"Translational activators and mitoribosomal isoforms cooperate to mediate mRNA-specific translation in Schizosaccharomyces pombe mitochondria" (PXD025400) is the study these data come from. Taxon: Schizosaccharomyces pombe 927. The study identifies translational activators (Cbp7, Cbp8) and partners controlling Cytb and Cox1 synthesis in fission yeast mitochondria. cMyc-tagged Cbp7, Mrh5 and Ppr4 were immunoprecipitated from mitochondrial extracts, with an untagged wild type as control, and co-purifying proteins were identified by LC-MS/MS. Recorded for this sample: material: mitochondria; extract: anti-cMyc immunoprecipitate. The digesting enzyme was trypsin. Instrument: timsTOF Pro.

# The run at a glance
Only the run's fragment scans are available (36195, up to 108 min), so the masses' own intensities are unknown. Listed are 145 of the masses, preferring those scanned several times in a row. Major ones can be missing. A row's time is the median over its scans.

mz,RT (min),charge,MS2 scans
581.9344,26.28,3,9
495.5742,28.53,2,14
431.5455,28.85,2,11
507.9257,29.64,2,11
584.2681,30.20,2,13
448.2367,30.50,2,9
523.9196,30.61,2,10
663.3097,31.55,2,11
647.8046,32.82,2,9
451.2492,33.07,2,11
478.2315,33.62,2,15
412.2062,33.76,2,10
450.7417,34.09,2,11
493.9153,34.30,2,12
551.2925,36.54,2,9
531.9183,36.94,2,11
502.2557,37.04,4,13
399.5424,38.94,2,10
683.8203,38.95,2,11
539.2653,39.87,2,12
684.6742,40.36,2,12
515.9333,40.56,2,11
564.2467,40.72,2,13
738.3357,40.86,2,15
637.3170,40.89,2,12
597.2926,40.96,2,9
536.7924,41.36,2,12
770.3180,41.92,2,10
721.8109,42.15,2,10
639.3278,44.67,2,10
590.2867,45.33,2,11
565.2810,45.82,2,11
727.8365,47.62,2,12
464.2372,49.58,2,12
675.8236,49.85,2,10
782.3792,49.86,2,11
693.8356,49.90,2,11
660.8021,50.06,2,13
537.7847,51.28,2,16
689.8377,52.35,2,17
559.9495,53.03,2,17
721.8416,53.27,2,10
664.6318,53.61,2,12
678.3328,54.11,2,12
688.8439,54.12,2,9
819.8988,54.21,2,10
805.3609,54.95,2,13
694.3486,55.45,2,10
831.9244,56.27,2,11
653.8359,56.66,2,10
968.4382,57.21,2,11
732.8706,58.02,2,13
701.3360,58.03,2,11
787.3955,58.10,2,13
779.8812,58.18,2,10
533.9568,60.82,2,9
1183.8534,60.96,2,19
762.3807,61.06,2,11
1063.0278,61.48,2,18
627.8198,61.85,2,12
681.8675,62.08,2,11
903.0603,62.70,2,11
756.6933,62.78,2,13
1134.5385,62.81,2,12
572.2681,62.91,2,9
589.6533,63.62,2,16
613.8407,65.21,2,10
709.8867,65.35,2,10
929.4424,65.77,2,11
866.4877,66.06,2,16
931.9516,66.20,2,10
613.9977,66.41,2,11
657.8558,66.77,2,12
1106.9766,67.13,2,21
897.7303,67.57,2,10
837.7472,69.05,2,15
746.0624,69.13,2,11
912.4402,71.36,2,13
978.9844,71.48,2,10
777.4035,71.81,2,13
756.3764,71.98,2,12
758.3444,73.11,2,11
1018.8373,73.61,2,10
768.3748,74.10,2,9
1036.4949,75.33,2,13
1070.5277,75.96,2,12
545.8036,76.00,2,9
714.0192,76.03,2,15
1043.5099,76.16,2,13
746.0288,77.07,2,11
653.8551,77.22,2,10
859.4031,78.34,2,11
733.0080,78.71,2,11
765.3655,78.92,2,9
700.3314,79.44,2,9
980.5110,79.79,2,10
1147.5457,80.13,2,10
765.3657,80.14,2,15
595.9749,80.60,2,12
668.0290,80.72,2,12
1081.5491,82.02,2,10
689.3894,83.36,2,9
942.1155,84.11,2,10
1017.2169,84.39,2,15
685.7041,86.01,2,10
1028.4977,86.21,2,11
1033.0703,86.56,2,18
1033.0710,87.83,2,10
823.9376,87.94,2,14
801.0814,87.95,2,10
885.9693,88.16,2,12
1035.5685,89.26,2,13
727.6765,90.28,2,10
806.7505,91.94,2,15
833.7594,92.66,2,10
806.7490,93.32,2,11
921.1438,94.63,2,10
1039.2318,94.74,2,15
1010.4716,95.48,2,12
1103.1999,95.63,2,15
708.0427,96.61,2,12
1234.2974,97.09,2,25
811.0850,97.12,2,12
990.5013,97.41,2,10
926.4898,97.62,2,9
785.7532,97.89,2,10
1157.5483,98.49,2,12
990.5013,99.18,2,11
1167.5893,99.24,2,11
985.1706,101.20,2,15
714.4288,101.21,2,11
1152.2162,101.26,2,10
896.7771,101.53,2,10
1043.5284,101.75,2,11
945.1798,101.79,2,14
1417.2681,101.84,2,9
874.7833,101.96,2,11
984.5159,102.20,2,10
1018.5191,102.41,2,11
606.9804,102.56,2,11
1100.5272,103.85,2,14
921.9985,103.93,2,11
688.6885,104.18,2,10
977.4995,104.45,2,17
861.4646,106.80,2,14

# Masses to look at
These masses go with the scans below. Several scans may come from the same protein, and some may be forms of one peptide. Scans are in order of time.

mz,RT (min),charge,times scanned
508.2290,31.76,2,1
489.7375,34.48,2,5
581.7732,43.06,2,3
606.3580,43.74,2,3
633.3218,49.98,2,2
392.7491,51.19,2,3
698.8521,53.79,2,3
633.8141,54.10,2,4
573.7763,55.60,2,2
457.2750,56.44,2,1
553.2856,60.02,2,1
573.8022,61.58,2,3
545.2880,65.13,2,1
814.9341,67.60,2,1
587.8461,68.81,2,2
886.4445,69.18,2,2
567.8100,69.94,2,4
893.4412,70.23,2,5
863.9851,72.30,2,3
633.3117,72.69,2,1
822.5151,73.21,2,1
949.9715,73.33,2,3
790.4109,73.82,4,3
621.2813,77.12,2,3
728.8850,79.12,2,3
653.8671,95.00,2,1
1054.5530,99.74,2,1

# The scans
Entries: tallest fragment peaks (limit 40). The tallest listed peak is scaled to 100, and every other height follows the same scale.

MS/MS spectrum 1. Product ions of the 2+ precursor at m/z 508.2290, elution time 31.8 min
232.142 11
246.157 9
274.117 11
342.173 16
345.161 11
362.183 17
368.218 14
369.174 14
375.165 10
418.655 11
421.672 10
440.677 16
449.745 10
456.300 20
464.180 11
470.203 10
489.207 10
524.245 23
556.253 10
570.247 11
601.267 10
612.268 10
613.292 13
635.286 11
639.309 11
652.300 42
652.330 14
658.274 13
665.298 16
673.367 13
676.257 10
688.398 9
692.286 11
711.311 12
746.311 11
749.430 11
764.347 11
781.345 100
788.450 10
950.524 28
Top candidate: AYEQYEGR
Match confidence: high
Peak identities: 232.142 [y2], 524.245 [y4], 635.286 [y5-NH3], 652.300 [y5], 781.345 [y6]

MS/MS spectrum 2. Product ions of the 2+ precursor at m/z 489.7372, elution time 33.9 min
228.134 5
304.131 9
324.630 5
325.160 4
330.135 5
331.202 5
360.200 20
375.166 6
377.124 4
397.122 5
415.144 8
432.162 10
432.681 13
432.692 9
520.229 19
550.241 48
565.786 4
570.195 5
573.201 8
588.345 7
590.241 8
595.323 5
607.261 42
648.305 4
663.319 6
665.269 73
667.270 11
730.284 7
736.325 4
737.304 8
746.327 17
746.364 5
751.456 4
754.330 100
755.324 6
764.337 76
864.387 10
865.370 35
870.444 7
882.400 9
Top candidate: TLVDTNC(cam)R
Match confidence: fairly high
Peak identities: 324.630 [y5-NH3^2], 432.162 [y3-NH3], 550.241 [y4], 665.269 [y5], 746.327 [y6-H2O], 764.337 [y6]

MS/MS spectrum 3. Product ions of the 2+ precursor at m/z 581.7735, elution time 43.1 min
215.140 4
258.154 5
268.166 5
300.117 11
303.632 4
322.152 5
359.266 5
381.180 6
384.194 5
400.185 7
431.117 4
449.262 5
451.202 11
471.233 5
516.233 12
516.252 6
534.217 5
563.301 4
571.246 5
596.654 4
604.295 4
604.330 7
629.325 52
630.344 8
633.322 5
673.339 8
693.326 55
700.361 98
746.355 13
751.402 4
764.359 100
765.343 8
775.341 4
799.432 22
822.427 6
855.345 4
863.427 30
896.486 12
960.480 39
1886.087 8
Top candidate: SDPVAIEEM(ox)R
Match confidence: high
Peak identities: 258.154 [y2-CH4SO], 268.166 [PVA internal], 300.117 [b3], 322.152 [y2], 381.180 [b4-H2O], 451.202 [y3], 629.325 [y5-CH4SO], 693.326 [y5], 700.361 [y6-CH4SO], 746.355 [y6-H2O], 764.359 [y6], 799.432 [y7-CH4SO], 863.427 [y7], 896.486 [y8-CH4SO], 960.480 [y8]

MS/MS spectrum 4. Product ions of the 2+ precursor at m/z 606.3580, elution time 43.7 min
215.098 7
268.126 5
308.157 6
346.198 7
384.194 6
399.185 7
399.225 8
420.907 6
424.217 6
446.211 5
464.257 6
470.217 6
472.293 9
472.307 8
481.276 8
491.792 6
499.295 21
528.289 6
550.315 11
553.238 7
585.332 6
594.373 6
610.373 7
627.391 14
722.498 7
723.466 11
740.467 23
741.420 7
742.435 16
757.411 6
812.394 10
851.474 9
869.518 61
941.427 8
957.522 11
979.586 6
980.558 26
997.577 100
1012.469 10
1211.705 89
Top candidate: TIQEIRPNLK
Match confidence: high
Peak identities: 499.295 [y8^2], 585.332 [b5], 610.373 [y5-NH3], 627.391 [y5], 740.467 [y6], 741.420 [b6], 869.518 [y7], 979.586 [y8-H2O], 980.558 [y8-NH3], 997.577 [y8], 1211.705 [precursor]

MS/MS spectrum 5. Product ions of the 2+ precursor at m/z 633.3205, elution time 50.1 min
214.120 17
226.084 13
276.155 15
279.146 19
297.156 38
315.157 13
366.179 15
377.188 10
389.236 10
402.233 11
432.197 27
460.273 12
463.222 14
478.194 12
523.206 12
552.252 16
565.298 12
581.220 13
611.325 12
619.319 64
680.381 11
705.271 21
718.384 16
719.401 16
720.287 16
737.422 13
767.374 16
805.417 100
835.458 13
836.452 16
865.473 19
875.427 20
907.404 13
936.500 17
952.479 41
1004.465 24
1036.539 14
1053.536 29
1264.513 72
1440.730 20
Top candidate: TQNGEYIALEK
Match confidence: fairly high
Peak identities: 276.155 [y2], 389.236 [y3], 460.273 [y4], 719.401 [y6-NH3], 865.473 [y7], 1036.539 [y9]

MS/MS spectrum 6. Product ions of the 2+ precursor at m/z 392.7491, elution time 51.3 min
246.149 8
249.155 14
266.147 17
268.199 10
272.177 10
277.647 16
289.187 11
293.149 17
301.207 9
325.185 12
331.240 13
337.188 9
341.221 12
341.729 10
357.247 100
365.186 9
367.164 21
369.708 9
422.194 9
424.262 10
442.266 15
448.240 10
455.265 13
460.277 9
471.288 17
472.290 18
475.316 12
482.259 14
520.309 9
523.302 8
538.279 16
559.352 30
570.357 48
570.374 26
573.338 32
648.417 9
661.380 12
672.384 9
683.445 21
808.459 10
Top candidate: TLVNPLK
Match confidence: high
Peak identities: 325.185 [NPL internal], 357.247 [y3], 471.288 [y4], 570.357 [y5], 683.445 [y6]

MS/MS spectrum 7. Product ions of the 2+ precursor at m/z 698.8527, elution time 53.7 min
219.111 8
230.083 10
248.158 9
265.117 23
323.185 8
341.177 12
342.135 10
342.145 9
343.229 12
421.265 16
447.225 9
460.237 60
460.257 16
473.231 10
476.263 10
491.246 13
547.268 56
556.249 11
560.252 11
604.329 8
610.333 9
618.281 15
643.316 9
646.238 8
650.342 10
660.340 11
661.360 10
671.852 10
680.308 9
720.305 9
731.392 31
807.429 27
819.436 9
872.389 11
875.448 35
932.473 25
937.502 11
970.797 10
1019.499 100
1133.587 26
Top candidate: YTLSGGSALSPDTK
Match confidence: high
Peak identities: 248.158 [y2], 265.117 [b2], 447.225 [b4-H2O], 460.237 [y4], 547.268 [y5], 731.392 [y7], 875.448 [y9], 932.473 [y10], 1019.499 [y11]

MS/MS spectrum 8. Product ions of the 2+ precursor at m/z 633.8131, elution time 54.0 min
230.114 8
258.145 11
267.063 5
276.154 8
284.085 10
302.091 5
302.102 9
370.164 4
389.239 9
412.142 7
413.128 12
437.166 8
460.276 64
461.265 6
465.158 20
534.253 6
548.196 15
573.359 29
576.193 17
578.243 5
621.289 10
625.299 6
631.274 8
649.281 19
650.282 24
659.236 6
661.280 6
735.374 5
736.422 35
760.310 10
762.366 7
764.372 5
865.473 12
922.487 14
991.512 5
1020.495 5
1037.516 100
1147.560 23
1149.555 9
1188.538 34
Compared with scan 5, the neutral mass is about 0.99 Da heavier. The peaks in common include scan 5's y2, y3, y4 and y7. Shifted by that mass: scan 5's y9 to 1037.516.
Top candidate: TQN(deam)GEYIALEK
Match confidence: high
Peak identities: 230.114 [b2], 258.145 [y2-H2O], 276.154 [y2], 389.239 [y3], 460.276 [y4], 465.158 [N(deam)GEY internal], 573.359 [y5], 625.299 [precursor-NH3^2], 736.422 [y6], 865.473 [y7], 922.487 [y8], 1020.495 [y9-NH3], 1037.516 [y9], 1147.560 [y10-H2O]

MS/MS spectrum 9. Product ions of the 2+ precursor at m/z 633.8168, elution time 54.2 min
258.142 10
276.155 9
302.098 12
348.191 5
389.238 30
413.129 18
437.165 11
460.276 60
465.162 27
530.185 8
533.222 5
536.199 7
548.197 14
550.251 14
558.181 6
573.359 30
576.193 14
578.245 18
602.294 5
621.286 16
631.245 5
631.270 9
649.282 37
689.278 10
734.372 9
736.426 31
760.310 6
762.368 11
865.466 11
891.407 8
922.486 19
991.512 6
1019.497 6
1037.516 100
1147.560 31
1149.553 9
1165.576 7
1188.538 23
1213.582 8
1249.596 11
Same precursor as scan 8 and at about the same time. Recurring here: that scan's y2, y3, y4, y5, y6, y7, y8 and y9.
Top candidate: TQN(deam)GEYIALEK
Match confidence: high
Peak identities: 258.142 [y2-H2O], 276.155 [y2], 302.098 [N(deam)GE internal], 348.191 [YIA internal], 389.238 [y3], 460.276 [y4], 465.162 [N(deam)GEY internal], 573.359 [y5], 736.426 [y6], 865.466 [y7], 922.486 [y8], 1019.497 [y9-H2O], 1037.516 [y9], 1147.560 [y10-H2O], 1165.576 [y10]

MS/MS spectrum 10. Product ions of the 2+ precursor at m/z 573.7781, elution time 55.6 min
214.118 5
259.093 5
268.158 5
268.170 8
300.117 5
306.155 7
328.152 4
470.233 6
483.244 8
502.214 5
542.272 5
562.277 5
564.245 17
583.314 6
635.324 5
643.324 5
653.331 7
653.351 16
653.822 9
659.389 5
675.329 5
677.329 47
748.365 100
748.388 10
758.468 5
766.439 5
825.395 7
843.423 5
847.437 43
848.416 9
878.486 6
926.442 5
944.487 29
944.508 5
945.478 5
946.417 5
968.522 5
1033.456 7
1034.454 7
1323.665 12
Against scan 3, this peptide measures about 15.99 Da lighter. The peaks in common include scan 3's b3. Moved by the same mass: scan 3's y2 to 306.155, y5 to 677.329, y6 to 748.365, y7 to 847.437, y8 to 944.487.
Top candidate: SDPVAIEEMR
Match confidence: high
Peak identities: 259.093 [EE internal], 300.117 [b3], 306.155 [y2], 470.233 [b5], 564.245 [y4], 583.314 [b6], 677.329 [y5], 748.365 [y6], 847.437 [y7], 944.487 [y8]

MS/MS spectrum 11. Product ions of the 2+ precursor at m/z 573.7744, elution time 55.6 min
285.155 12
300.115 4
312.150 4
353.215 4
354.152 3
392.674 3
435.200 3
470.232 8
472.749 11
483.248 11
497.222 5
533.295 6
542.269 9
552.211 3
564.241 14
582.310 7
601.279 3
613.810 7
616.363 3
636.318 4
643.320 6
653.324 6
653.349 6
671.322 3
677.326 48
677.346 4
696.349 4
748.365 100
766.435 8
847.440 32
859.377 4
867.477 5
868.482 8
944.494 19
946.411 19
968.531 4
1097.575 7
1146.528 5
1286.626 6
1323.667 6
The same precursor as scan 10 and at about the same time. Shared peaks include that scan's b3, b5, y4, y5, y6, y7 and y8.
Top candidate: SDPVAIEEMR
Match confidence: high
Peak identities: 300.115 [b3], 435.200 [y3], 470.232 [b5], 472.749 [y8^2], 564.241 [y4], 677.326 [y5], 748.365 [y6], 847.440 [y7], 944.494 [y8]

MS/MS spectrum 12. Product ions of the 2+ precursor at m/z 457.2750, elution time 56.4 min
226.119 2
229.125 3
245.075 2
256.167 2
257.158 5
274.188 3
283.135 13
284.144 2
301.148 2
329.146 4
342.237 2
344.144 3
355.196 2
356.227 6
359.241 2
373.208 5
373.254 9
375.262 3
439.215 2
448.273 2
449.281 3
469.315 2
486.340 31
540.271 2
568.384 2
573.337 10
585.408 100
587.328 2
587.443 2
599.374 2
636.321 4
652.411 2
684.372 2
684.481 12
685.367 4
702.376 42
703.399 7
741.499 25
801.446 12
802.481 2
Top candidate: GDGVVLVVR
Match confidence: high
Peak identities: 256.167 [GVV internal], 257.158 [y2-NH3], 274.188 [y2], 329.146 [b4], 356.227 [y3-NH3], 373.254 [y3], 448.273 [precursor-H2O^2], 469.315 [y4-NH3], 486.340 [y4], 568.384 [y5-NH3], 585.408 [y5], 684.481 [y6], 741.499 [y7]
Another precursor seems to contribute: LVEDVLAR, charge 2, m/z 457.77; its peaks: 359.241 [y3], 573.337 [y5], 702.376 [y6], 801.446 [y7]

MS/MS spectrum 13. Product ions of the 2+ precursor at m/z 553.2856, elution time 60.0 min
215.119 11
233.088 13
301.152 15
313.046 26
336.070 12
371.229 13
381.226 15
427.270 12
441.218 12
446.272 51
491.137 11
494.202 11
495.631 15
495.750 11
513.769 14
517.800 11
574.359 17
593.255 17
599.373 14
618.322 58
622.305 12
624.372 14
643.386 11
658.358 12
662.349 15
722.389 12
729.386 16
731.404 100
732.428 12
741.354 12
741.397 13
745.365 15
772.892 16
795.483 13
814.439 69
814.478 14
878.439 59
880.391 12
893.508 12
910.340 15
Top candidate: NIM(ox)LGDLASR
Match confidence: fairly high
Peak identities: 301.152 [y6-NH3^2], 446.272 [y4], 618.322 [y6], 731.404 [y7], 814.439 [y8-CH4SO], 878.439 [y8]

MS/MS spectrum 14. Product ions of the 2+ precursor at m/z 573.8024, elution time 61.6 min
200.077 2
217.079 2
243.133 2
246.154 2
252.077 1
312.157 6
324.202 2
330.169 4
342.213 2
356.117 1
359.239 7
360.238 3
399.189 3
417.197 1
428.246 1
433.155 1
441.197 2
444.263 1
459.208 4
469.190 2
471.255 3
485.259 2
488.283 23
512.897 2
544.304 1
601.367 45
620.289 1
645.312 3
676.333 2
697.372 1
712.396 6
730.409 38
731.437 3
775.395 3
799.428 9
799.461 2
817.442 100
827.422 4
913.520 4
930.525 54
Top candidate: SELSEIELAR
Match confidence: high
Peak identities: 217.079 [b2], 243.133 [EL internal], 246.154 [y2], 312.157 [b3-H2O], 330.169 [b3], 342.213 [y3-NH3], 359.239 [y3], 399.189 [b4-H2O], 417.197 [b4], 459.208 [ELSE internal], 471.255 [y4-NH3], 485.259 [EIEL internal], 488.283 [y4], 601.367 [y5], 712.396 [y6-H2O], 730.409 [y6], 799.428 [y7-H2O], 817.442 [y7], 930.525 [y8]

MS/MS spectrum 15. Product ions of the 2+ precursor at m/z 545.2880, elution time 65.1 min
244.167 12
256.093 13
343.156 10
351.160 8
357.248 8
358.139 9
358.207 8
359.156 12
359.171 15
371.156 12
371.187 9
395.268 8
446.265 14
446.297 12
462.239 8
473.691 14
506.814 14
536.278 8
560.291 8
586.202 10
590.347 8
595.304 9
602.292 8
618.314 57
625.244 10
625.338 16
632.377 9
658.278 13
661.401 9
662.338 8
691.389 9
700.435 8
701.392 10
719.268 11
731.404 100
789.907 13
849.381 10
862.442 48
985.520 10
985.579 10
Relative to scan 13, the neutral mass is about 16.00 Da lighter. Shared peaks include scan 13's y4, y6 and y7. Moved by the same mass: scan 13's y8 to 862.442.
Top candidate: NIMLGDLASR
Match confidence: fairly high
Peak identities: 359.171 [b3], 446.265 [y4], 536.278 [precursor-H2O^2], 618.314 [y6], 731.404 [y7], 862.442 [y8]

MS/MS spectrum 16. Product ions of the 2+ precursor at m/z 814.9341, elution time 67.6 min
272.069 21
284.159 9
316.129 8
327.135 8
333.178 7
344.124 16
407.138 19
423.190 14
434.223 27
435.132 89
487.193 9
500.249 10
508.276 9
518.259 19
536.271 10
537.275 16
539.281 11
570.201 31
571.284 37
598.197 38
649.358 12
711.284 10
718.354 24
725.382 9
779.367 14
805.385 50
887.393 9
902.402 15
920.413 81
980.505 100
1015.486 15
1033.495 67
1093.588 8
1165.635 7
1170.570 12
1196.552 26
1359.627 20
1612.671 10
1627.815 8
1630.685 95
Top candidate: LSTYALPGTSVYAASK
Match confidence: fairly high
Peak identities: 284.159 [b3-H2O], 508.276 [a5], 518.259 [b5-H2O], 536.271 [b5], 539.281 [y5], 649.358 [b6], 725.382 [y7], 980.505 [y10], 1093.588 [y11]

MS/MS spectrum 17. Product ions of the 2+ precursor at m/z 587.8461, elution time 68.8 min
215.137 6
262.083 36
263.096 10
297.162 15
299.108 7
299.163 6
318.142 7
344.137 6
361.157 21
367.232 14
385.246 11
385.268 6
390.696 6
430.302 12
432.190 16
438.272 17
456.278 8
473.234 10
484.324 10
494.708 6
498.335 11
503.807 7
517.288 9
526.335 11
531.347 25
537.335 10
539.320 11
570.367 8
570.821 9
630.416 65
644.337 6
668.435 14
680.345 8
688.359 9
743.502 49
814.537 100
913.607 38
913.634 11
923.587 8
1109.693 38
Top candidate: NM(ox)VAIVTAIVK
Match confidence: high
Peak identities: 262.083 [b2], 361.157 [b3], 385.246 [AIVT internal], 430.302 [y4], 432.190 [b4], 531.347 [y5], 630.416 [y6], 644.337 [b6], 743.502 [y7], 814.537 [y8], 913.607 [y9]

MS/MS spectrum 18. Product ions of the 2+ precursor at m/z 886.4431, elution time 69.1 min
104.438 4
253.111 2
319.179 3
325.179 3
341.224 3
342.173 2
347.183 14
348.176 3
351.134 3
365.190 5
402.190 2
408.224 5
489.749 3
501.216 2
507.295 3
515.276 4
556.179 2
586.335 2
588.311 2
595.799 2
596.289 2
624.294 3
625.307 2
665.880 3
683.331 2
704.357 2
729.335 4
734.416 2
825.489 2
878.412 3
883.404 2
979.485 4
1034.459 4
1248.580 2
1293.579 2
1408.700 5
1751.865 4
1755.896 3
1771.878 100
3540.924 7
Top candidate: HNLPGSC(cam)VLDTAVFNK
Match confidence: fairly high
Peak identities: 347.183 [b3-H2O], 365.190 [b3], 408.224 [y3], 489.749 [b9^2], 507.295 [y4], 624.294 [b12-H2O^2], 704.357 [y13^2], 1248.580 [b12-NH3], 1771.878 [precursor]

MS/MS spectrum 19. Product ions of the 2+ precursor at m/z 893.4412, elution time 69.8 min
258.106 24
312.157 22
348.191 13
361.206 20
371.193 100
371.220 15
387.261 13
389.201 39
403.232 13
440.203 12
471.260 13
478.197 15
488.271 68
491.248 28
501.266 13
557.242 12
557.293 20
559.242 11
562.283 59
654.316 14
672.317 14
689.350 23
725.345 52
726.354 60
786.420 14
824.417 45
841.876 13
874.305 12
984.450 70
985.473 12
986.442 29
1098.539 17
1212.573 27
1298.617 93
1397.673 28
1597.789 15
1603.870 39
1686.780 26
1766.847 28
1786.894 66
Top candidate: TSSLVSNIC(cam)VYADQTK
Match confidence: high
Peak identities: 258.106 [b3-H2O], 361.206 [a4], 371.193 [b4-H2O], 389.201 [b4], 478.197 [YADQ internal], 488.271 [b5], 491.248 [y4], 557.293 [b6-H2O], 562.283 [y5], 672.317 [b7-NH3], 689.350 [b7], 725.345 [y6], 824.417 [y7], 984.450 [y8], 1298.617 [y11], 1397.673 [y12], 1597.789 [y14]

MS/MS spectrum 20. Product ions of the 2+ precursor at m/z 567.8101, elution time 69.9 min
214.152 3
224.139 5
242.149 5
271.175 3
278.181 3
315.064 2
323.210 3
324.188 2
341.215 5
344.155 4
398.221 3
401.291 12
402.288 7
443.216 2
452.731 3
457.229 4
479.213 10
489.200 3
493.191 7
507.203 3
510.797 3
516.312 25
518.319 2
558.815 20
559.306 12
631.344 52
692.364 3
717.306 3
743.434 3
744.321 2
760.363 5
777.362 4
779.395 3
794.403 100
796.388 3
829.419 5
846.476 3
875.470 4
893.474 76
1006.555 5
Top candidate: QLVYDDLIR
Match confidence: high
Peak identities: 214.152 [a2], 224.139 [b2-H2O], 242.149 [b2], 271.175 [y2-NH3], 323.210 [b3-H2O], 324.188 [b3-NH3], 341.215 [b3], 401.291 [y3], 457.229 [DDLI internal], 493.191 [VYDD internal], 516.312 [y4], 558.815 [precursor-H2O^2], 559.306 [precursor-NH3^2], 631.344 [y5], 717.306 [b6-NH3], 777.362 [y6-NH3], 794.403 [y6], 829.419 [b7-H2O], 875.470 [y7-H2O], 893.474 [y7], 1006.555 [y8]

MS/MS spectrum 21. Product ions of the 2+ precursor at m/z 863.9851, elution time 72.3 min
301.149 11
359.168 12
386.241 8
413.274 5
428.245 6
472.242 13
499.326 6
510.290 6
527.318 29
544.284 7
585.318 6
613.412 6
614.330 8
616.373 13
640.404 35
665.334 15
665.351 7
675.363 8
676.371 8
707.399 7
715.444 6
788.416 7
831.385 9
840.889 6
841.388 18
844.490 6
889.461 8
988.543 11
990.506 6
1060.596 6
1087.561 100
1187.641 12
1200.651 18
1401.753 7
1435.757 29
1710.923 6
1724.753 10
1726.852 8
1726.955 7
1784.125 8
Top candidate: IIVSNLPTDVTEAQVK
Match confidence: fairly high
Peak identities: 301.149 [VSN internal], 413.274 [b4], 428.245 [y4-NH3], 499.326 [a5], 510.290 [b5-NH3], 527.318 [b5], 544.284 [y10^2], 640.404 [b6], 675.363 [y6], 889.461 [y8], 990.506 [y9], 1087.561 [y10], 1200.651 [y11], 1726.955 [precursor]

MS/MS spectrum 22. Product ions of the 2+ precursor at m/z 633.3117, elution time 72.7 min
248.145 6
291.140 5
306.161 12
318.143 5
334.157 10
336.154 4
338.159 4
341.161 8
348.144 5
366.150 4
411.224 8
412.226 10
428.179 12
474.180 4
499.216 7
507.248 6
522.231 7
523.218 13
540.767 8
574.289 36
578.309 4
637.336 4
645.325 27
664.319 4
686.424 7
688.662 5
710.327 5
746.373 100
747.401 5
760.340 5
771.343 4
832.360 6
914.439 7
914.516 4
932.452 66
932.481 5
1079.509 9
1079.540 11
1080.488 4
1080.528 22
Top candidate: SVFWTAYYTK
Match confidence: high
Peak identities: 306.161 [FW-CO internal], 318.143 [TAY-H2O internal], 334.157 [FW internal], 336.154 [TAY internal], 411.224 [y3], 428.179 [YYT internal], 499.216 [TAYY internal], 574.289 [y4], 645.325 [y5], 746.373 [y6], 914.439 [y7-H2O], 932.452 [y7]

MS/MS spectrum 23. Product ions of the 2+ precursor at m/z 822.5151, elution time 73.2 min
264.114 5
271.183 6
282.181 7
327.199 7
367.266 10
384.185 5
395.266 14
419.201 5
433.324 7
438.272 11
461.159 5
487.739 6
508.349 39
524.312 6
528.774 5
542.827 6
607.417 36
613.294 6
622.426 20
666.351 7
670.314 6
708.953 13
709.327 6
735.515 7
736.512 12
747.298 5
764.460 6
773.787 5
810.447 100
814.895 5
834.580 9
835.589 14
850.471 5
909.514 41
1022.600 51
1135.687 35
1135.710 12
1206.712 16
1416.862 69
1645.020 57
Top candidate: VKPLAIIVPNEPVVR
Match confidence: fairly high
Peak identities: 282.181 [PLA internal], 395.266 [PLAI internal], 508.349 [PLAII internal], 607.417 [PLAIIV internal], 622.426 [b6], 735.515 [b7], 764.460 [y14-NH3^2], 810.447 [y7], 834.580 [b8], 909.514 [y8], 1022.600 [y9], 1135.687 [y10], 1206.712 [y11], 1416.862 [y13]

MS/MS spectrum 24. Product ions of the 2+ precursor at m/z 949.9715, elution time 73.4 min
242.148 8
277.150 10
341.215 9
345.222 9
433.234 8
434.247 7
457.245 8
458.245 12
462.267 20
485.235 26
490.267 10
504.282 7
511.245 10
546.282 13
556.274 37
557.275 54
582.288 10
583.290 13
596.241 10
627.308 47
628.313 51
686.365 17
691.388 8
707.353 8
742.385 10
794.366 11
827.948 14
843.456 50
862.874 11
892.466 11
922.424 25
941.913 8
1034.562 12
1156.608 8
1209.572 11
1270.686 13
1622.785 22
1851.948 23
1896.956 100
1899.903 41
Top candidate: IYVGGLSSSIESSDLESR
Match confidence: fairly high
Peak identities: 277.150 [b2], 490.267 [b5], 504.282 [y4], 922.424 [y8], 1209.572 [y11], 1622.785 [y16]

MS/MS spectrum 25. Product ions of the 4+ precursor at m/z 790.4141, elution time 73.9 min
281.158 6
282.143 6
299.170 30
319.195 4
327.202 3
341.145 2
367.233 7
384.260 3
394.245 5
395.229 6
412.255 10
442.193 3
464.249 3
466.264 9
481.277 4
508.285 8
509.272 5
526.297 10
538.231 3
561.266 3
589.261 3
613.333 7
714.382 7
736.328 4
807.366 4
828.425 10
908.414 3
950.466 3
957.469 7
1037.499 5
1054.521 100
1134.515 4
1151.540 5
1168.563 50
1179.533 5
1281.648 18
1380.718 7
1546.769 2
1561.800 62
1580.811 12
Top candidate: no reliable match
Seems to contain ions of: QAVINPENTFFATK, charge 2, m/z 790.41; its peaks: 299.170 [b3], 319.195 [y3], 412.255 [b4], 466.264 [y4], 526.297 [b5], 613.333 [y5], 714.382 [y6], 828.425 [y7], 957.469 [y8], 1054.521 [y9], 1168.563 [y10], 1281.648 [y11], 1380.718 [y12]

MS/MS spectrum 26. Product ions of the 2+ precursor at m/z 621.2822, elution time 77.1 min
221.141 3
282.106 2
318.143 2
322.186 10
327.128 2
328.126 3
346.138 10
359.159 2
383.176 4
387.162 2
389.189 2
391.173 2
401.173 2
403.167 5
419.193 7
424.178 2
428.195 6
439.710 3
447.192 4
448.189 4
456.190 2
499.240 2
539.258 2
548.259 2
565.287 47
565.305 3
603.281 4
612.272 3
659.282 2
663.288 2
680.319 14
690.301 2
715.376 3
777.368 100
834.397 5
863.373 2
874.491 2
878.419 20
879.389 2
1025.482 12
Top candidate: ESFTPDGWFR
Match confidence: high
Peak identities: 322.186 [y2], 346.138 [b3-H2O], 389.189 [y6^2], 391.173 [GWF internal], 439.710 [y7^2], 447.192 [b4-H2O], 456.190 [PDGW internal], 548.259 [y4-NH3], 565.287 [y4], 612.272 [precursor-H2O^2], 663.288 [y5-NH3], 680.319 [y5], 777.368 [y6], 878.419 [y7], 1025.482 [y8]

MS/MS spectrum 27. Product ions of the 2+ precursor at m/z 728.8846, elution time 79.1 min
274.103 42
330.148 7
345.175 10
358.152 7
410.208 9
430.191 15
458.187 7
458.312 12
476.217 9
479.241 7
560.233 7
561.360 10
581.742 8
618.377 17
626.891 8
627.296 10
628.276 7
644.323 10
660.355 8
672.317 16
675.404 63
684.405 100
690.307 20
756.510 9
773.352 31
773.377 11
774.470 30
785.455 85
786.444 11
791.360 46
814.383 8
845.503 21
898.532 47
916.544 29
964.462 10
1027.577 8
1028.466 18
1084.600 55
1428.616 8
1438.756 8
Top candidate: TGDVGELTPEGLLR
Match confidence: high
Peak identities: 274.103 [b3], 430.191 [b5], 458.312 [y4], 644.323 [a7], 672.317 [b7], 684.405 [y6], 773.377 [b8], 785.455 [y7], 898.532 [y8], 1027.577 [y9], 1084.600 [y10]

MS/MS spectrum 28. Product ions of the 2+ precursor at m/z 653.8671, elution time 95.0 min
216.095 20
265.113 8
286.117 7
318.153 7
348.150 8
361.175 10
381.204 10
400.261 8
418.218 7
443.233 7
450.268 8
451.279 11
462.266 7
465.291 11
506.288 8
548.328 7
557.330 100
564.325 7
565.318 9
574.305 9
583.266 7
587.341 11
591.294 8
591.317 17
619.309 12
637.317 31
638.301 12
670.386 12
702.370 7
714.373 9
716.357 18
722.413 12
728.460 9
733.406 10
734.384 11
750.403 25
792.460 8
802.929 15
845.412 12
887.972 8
Top candidate: YTTGTILPITGGL
Match confidence: low
Peak identities: 348.150 [b3-H2O], 557.330 [y6], 619.309 [b6-H2O], 637.317 [b6], 722.413 [a7], 750.403 [b7]

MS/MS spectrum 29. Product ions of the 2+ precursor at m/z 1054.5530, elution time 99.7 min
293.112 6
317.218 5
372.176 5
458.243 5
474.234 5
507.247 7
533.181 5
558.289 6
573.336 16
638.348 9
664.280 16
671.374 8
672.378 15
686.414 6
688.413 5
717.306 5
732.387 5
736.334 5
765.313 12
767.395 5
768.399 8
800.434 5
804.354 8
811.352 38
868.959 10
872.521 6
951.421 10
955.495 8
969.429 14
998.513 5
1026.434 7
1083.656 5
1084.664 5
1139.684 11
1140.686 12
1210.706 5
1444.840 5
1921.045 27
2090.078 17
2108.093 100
Top candidate: LEEYEFSAGPLSVLQQAVK
Match confidence: high
Peak identities: 317.218 [y3], 372.176 [b3], 573.336 [y5], 664.280 [b5], 686.414 [y6], 811.352 [b6], 868.959 [y16^2], 872.521 [y8], 951.421 [b8-H2O], 969.429 [b8], 1026.434 [b9], 1139.684 [y11], 1140.686 [y11+i], 1210.706 [y12], 1444.840 [y14], 2108.093 [precursor]

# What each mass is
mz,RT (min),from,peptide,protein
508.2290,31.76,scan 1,AYEQYEGR,mlo3
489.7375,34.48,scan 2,TLVDTNC(cam)R,lcf1
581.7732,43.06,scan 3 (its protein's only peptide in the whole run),SDPVAIEEM(ox)R,rho2 (rests on one peptide)
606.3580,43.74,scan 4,TIQEIRPNLK,lcf1
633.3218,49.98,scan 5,TQNGEYIALEK,lcf1
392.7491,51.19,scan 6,TLVNPLK,lcf1
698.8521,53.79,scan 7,YTLSGGSALSPDTK,lcf1
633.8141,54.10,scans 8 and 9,TQN(deam)GEYIALEK,lcf1
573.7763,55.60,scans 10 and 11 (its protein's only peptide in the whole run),SDPVAIEEMR,rho2 (rests on one peptide)
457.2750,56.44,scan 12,GDGVVLVVR,smd2
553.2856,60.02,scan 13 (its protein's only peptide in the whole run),NIM(ox)LGDLASR,SPCC1919.04 (rests on one peptide)
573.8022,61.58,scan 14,SELSEIELAR,smd2
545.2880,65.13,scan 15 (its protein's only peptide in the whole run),NIMLGDLASR,SPCC1919.04 (rests on one peptide)
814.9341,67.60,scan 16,LSTYALPGTSVYAASK,oar2
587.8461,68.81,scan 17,NM(ox)VAIVTAIVK,lcf1
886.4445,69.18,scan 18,HNLPGSC(cam)VLDTAVFNK,lcf1
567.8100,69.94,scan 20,QLVYDDLIR,lcf1
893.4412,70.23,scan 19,TSSLVSNIC(cam)VYADQTK,lcf1
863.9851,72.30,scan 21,IIVSNLPTDVTEAQVK,mlo3
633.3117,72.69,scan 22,SVFWTAYYTK,lcf1
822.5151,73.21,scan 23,VKPLAIIVPNEPVVR,lcf1
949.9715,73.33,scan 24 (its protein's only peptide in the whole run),IYVGGLSSSIESSDLESR,SPBP16F5.06 (rests on one peptide)
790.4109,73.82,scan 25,unlabelled,-
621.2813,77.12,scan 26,ESFTPDGWFR,lcf1
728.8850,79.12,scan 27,TGDVGELTPEGLLR,lcf1
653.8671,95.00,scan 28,YTTGTILPITGGL (uncertain),"oar2, if the peptide is right"
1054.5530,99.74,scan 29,LEEYEFSAGPLSVLQQAVK,smd2

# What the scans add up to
- Scans 1 and 21: 2 peptides of mRNA export protein mlo3 (mlo3, Q09330). These scans cover residues 57-72 and 112-119 of its 199 residues.
- Scans 2, 4, 5, 6, 7, 8, 9, 17, 18, 19, 20, 22, 23, 26 and 27: 13 peptides of Long-chain-fatty-acid--CoA ligase 1 (lcf1, O60135). These scans cover residues 181-187, 208-217, 263-273, 316-323, 364-373, 379-394, 406-419, 506-529, 540-550, 557-587 and 613-621 of its 676 residues.
- Scans 12, 14 and 29: 3 peptides of Small nuclear ribonucleoprotein Sm D2 (smd2, O14036). These scans cover residues 10-38 and 103-111 of its 115 residues.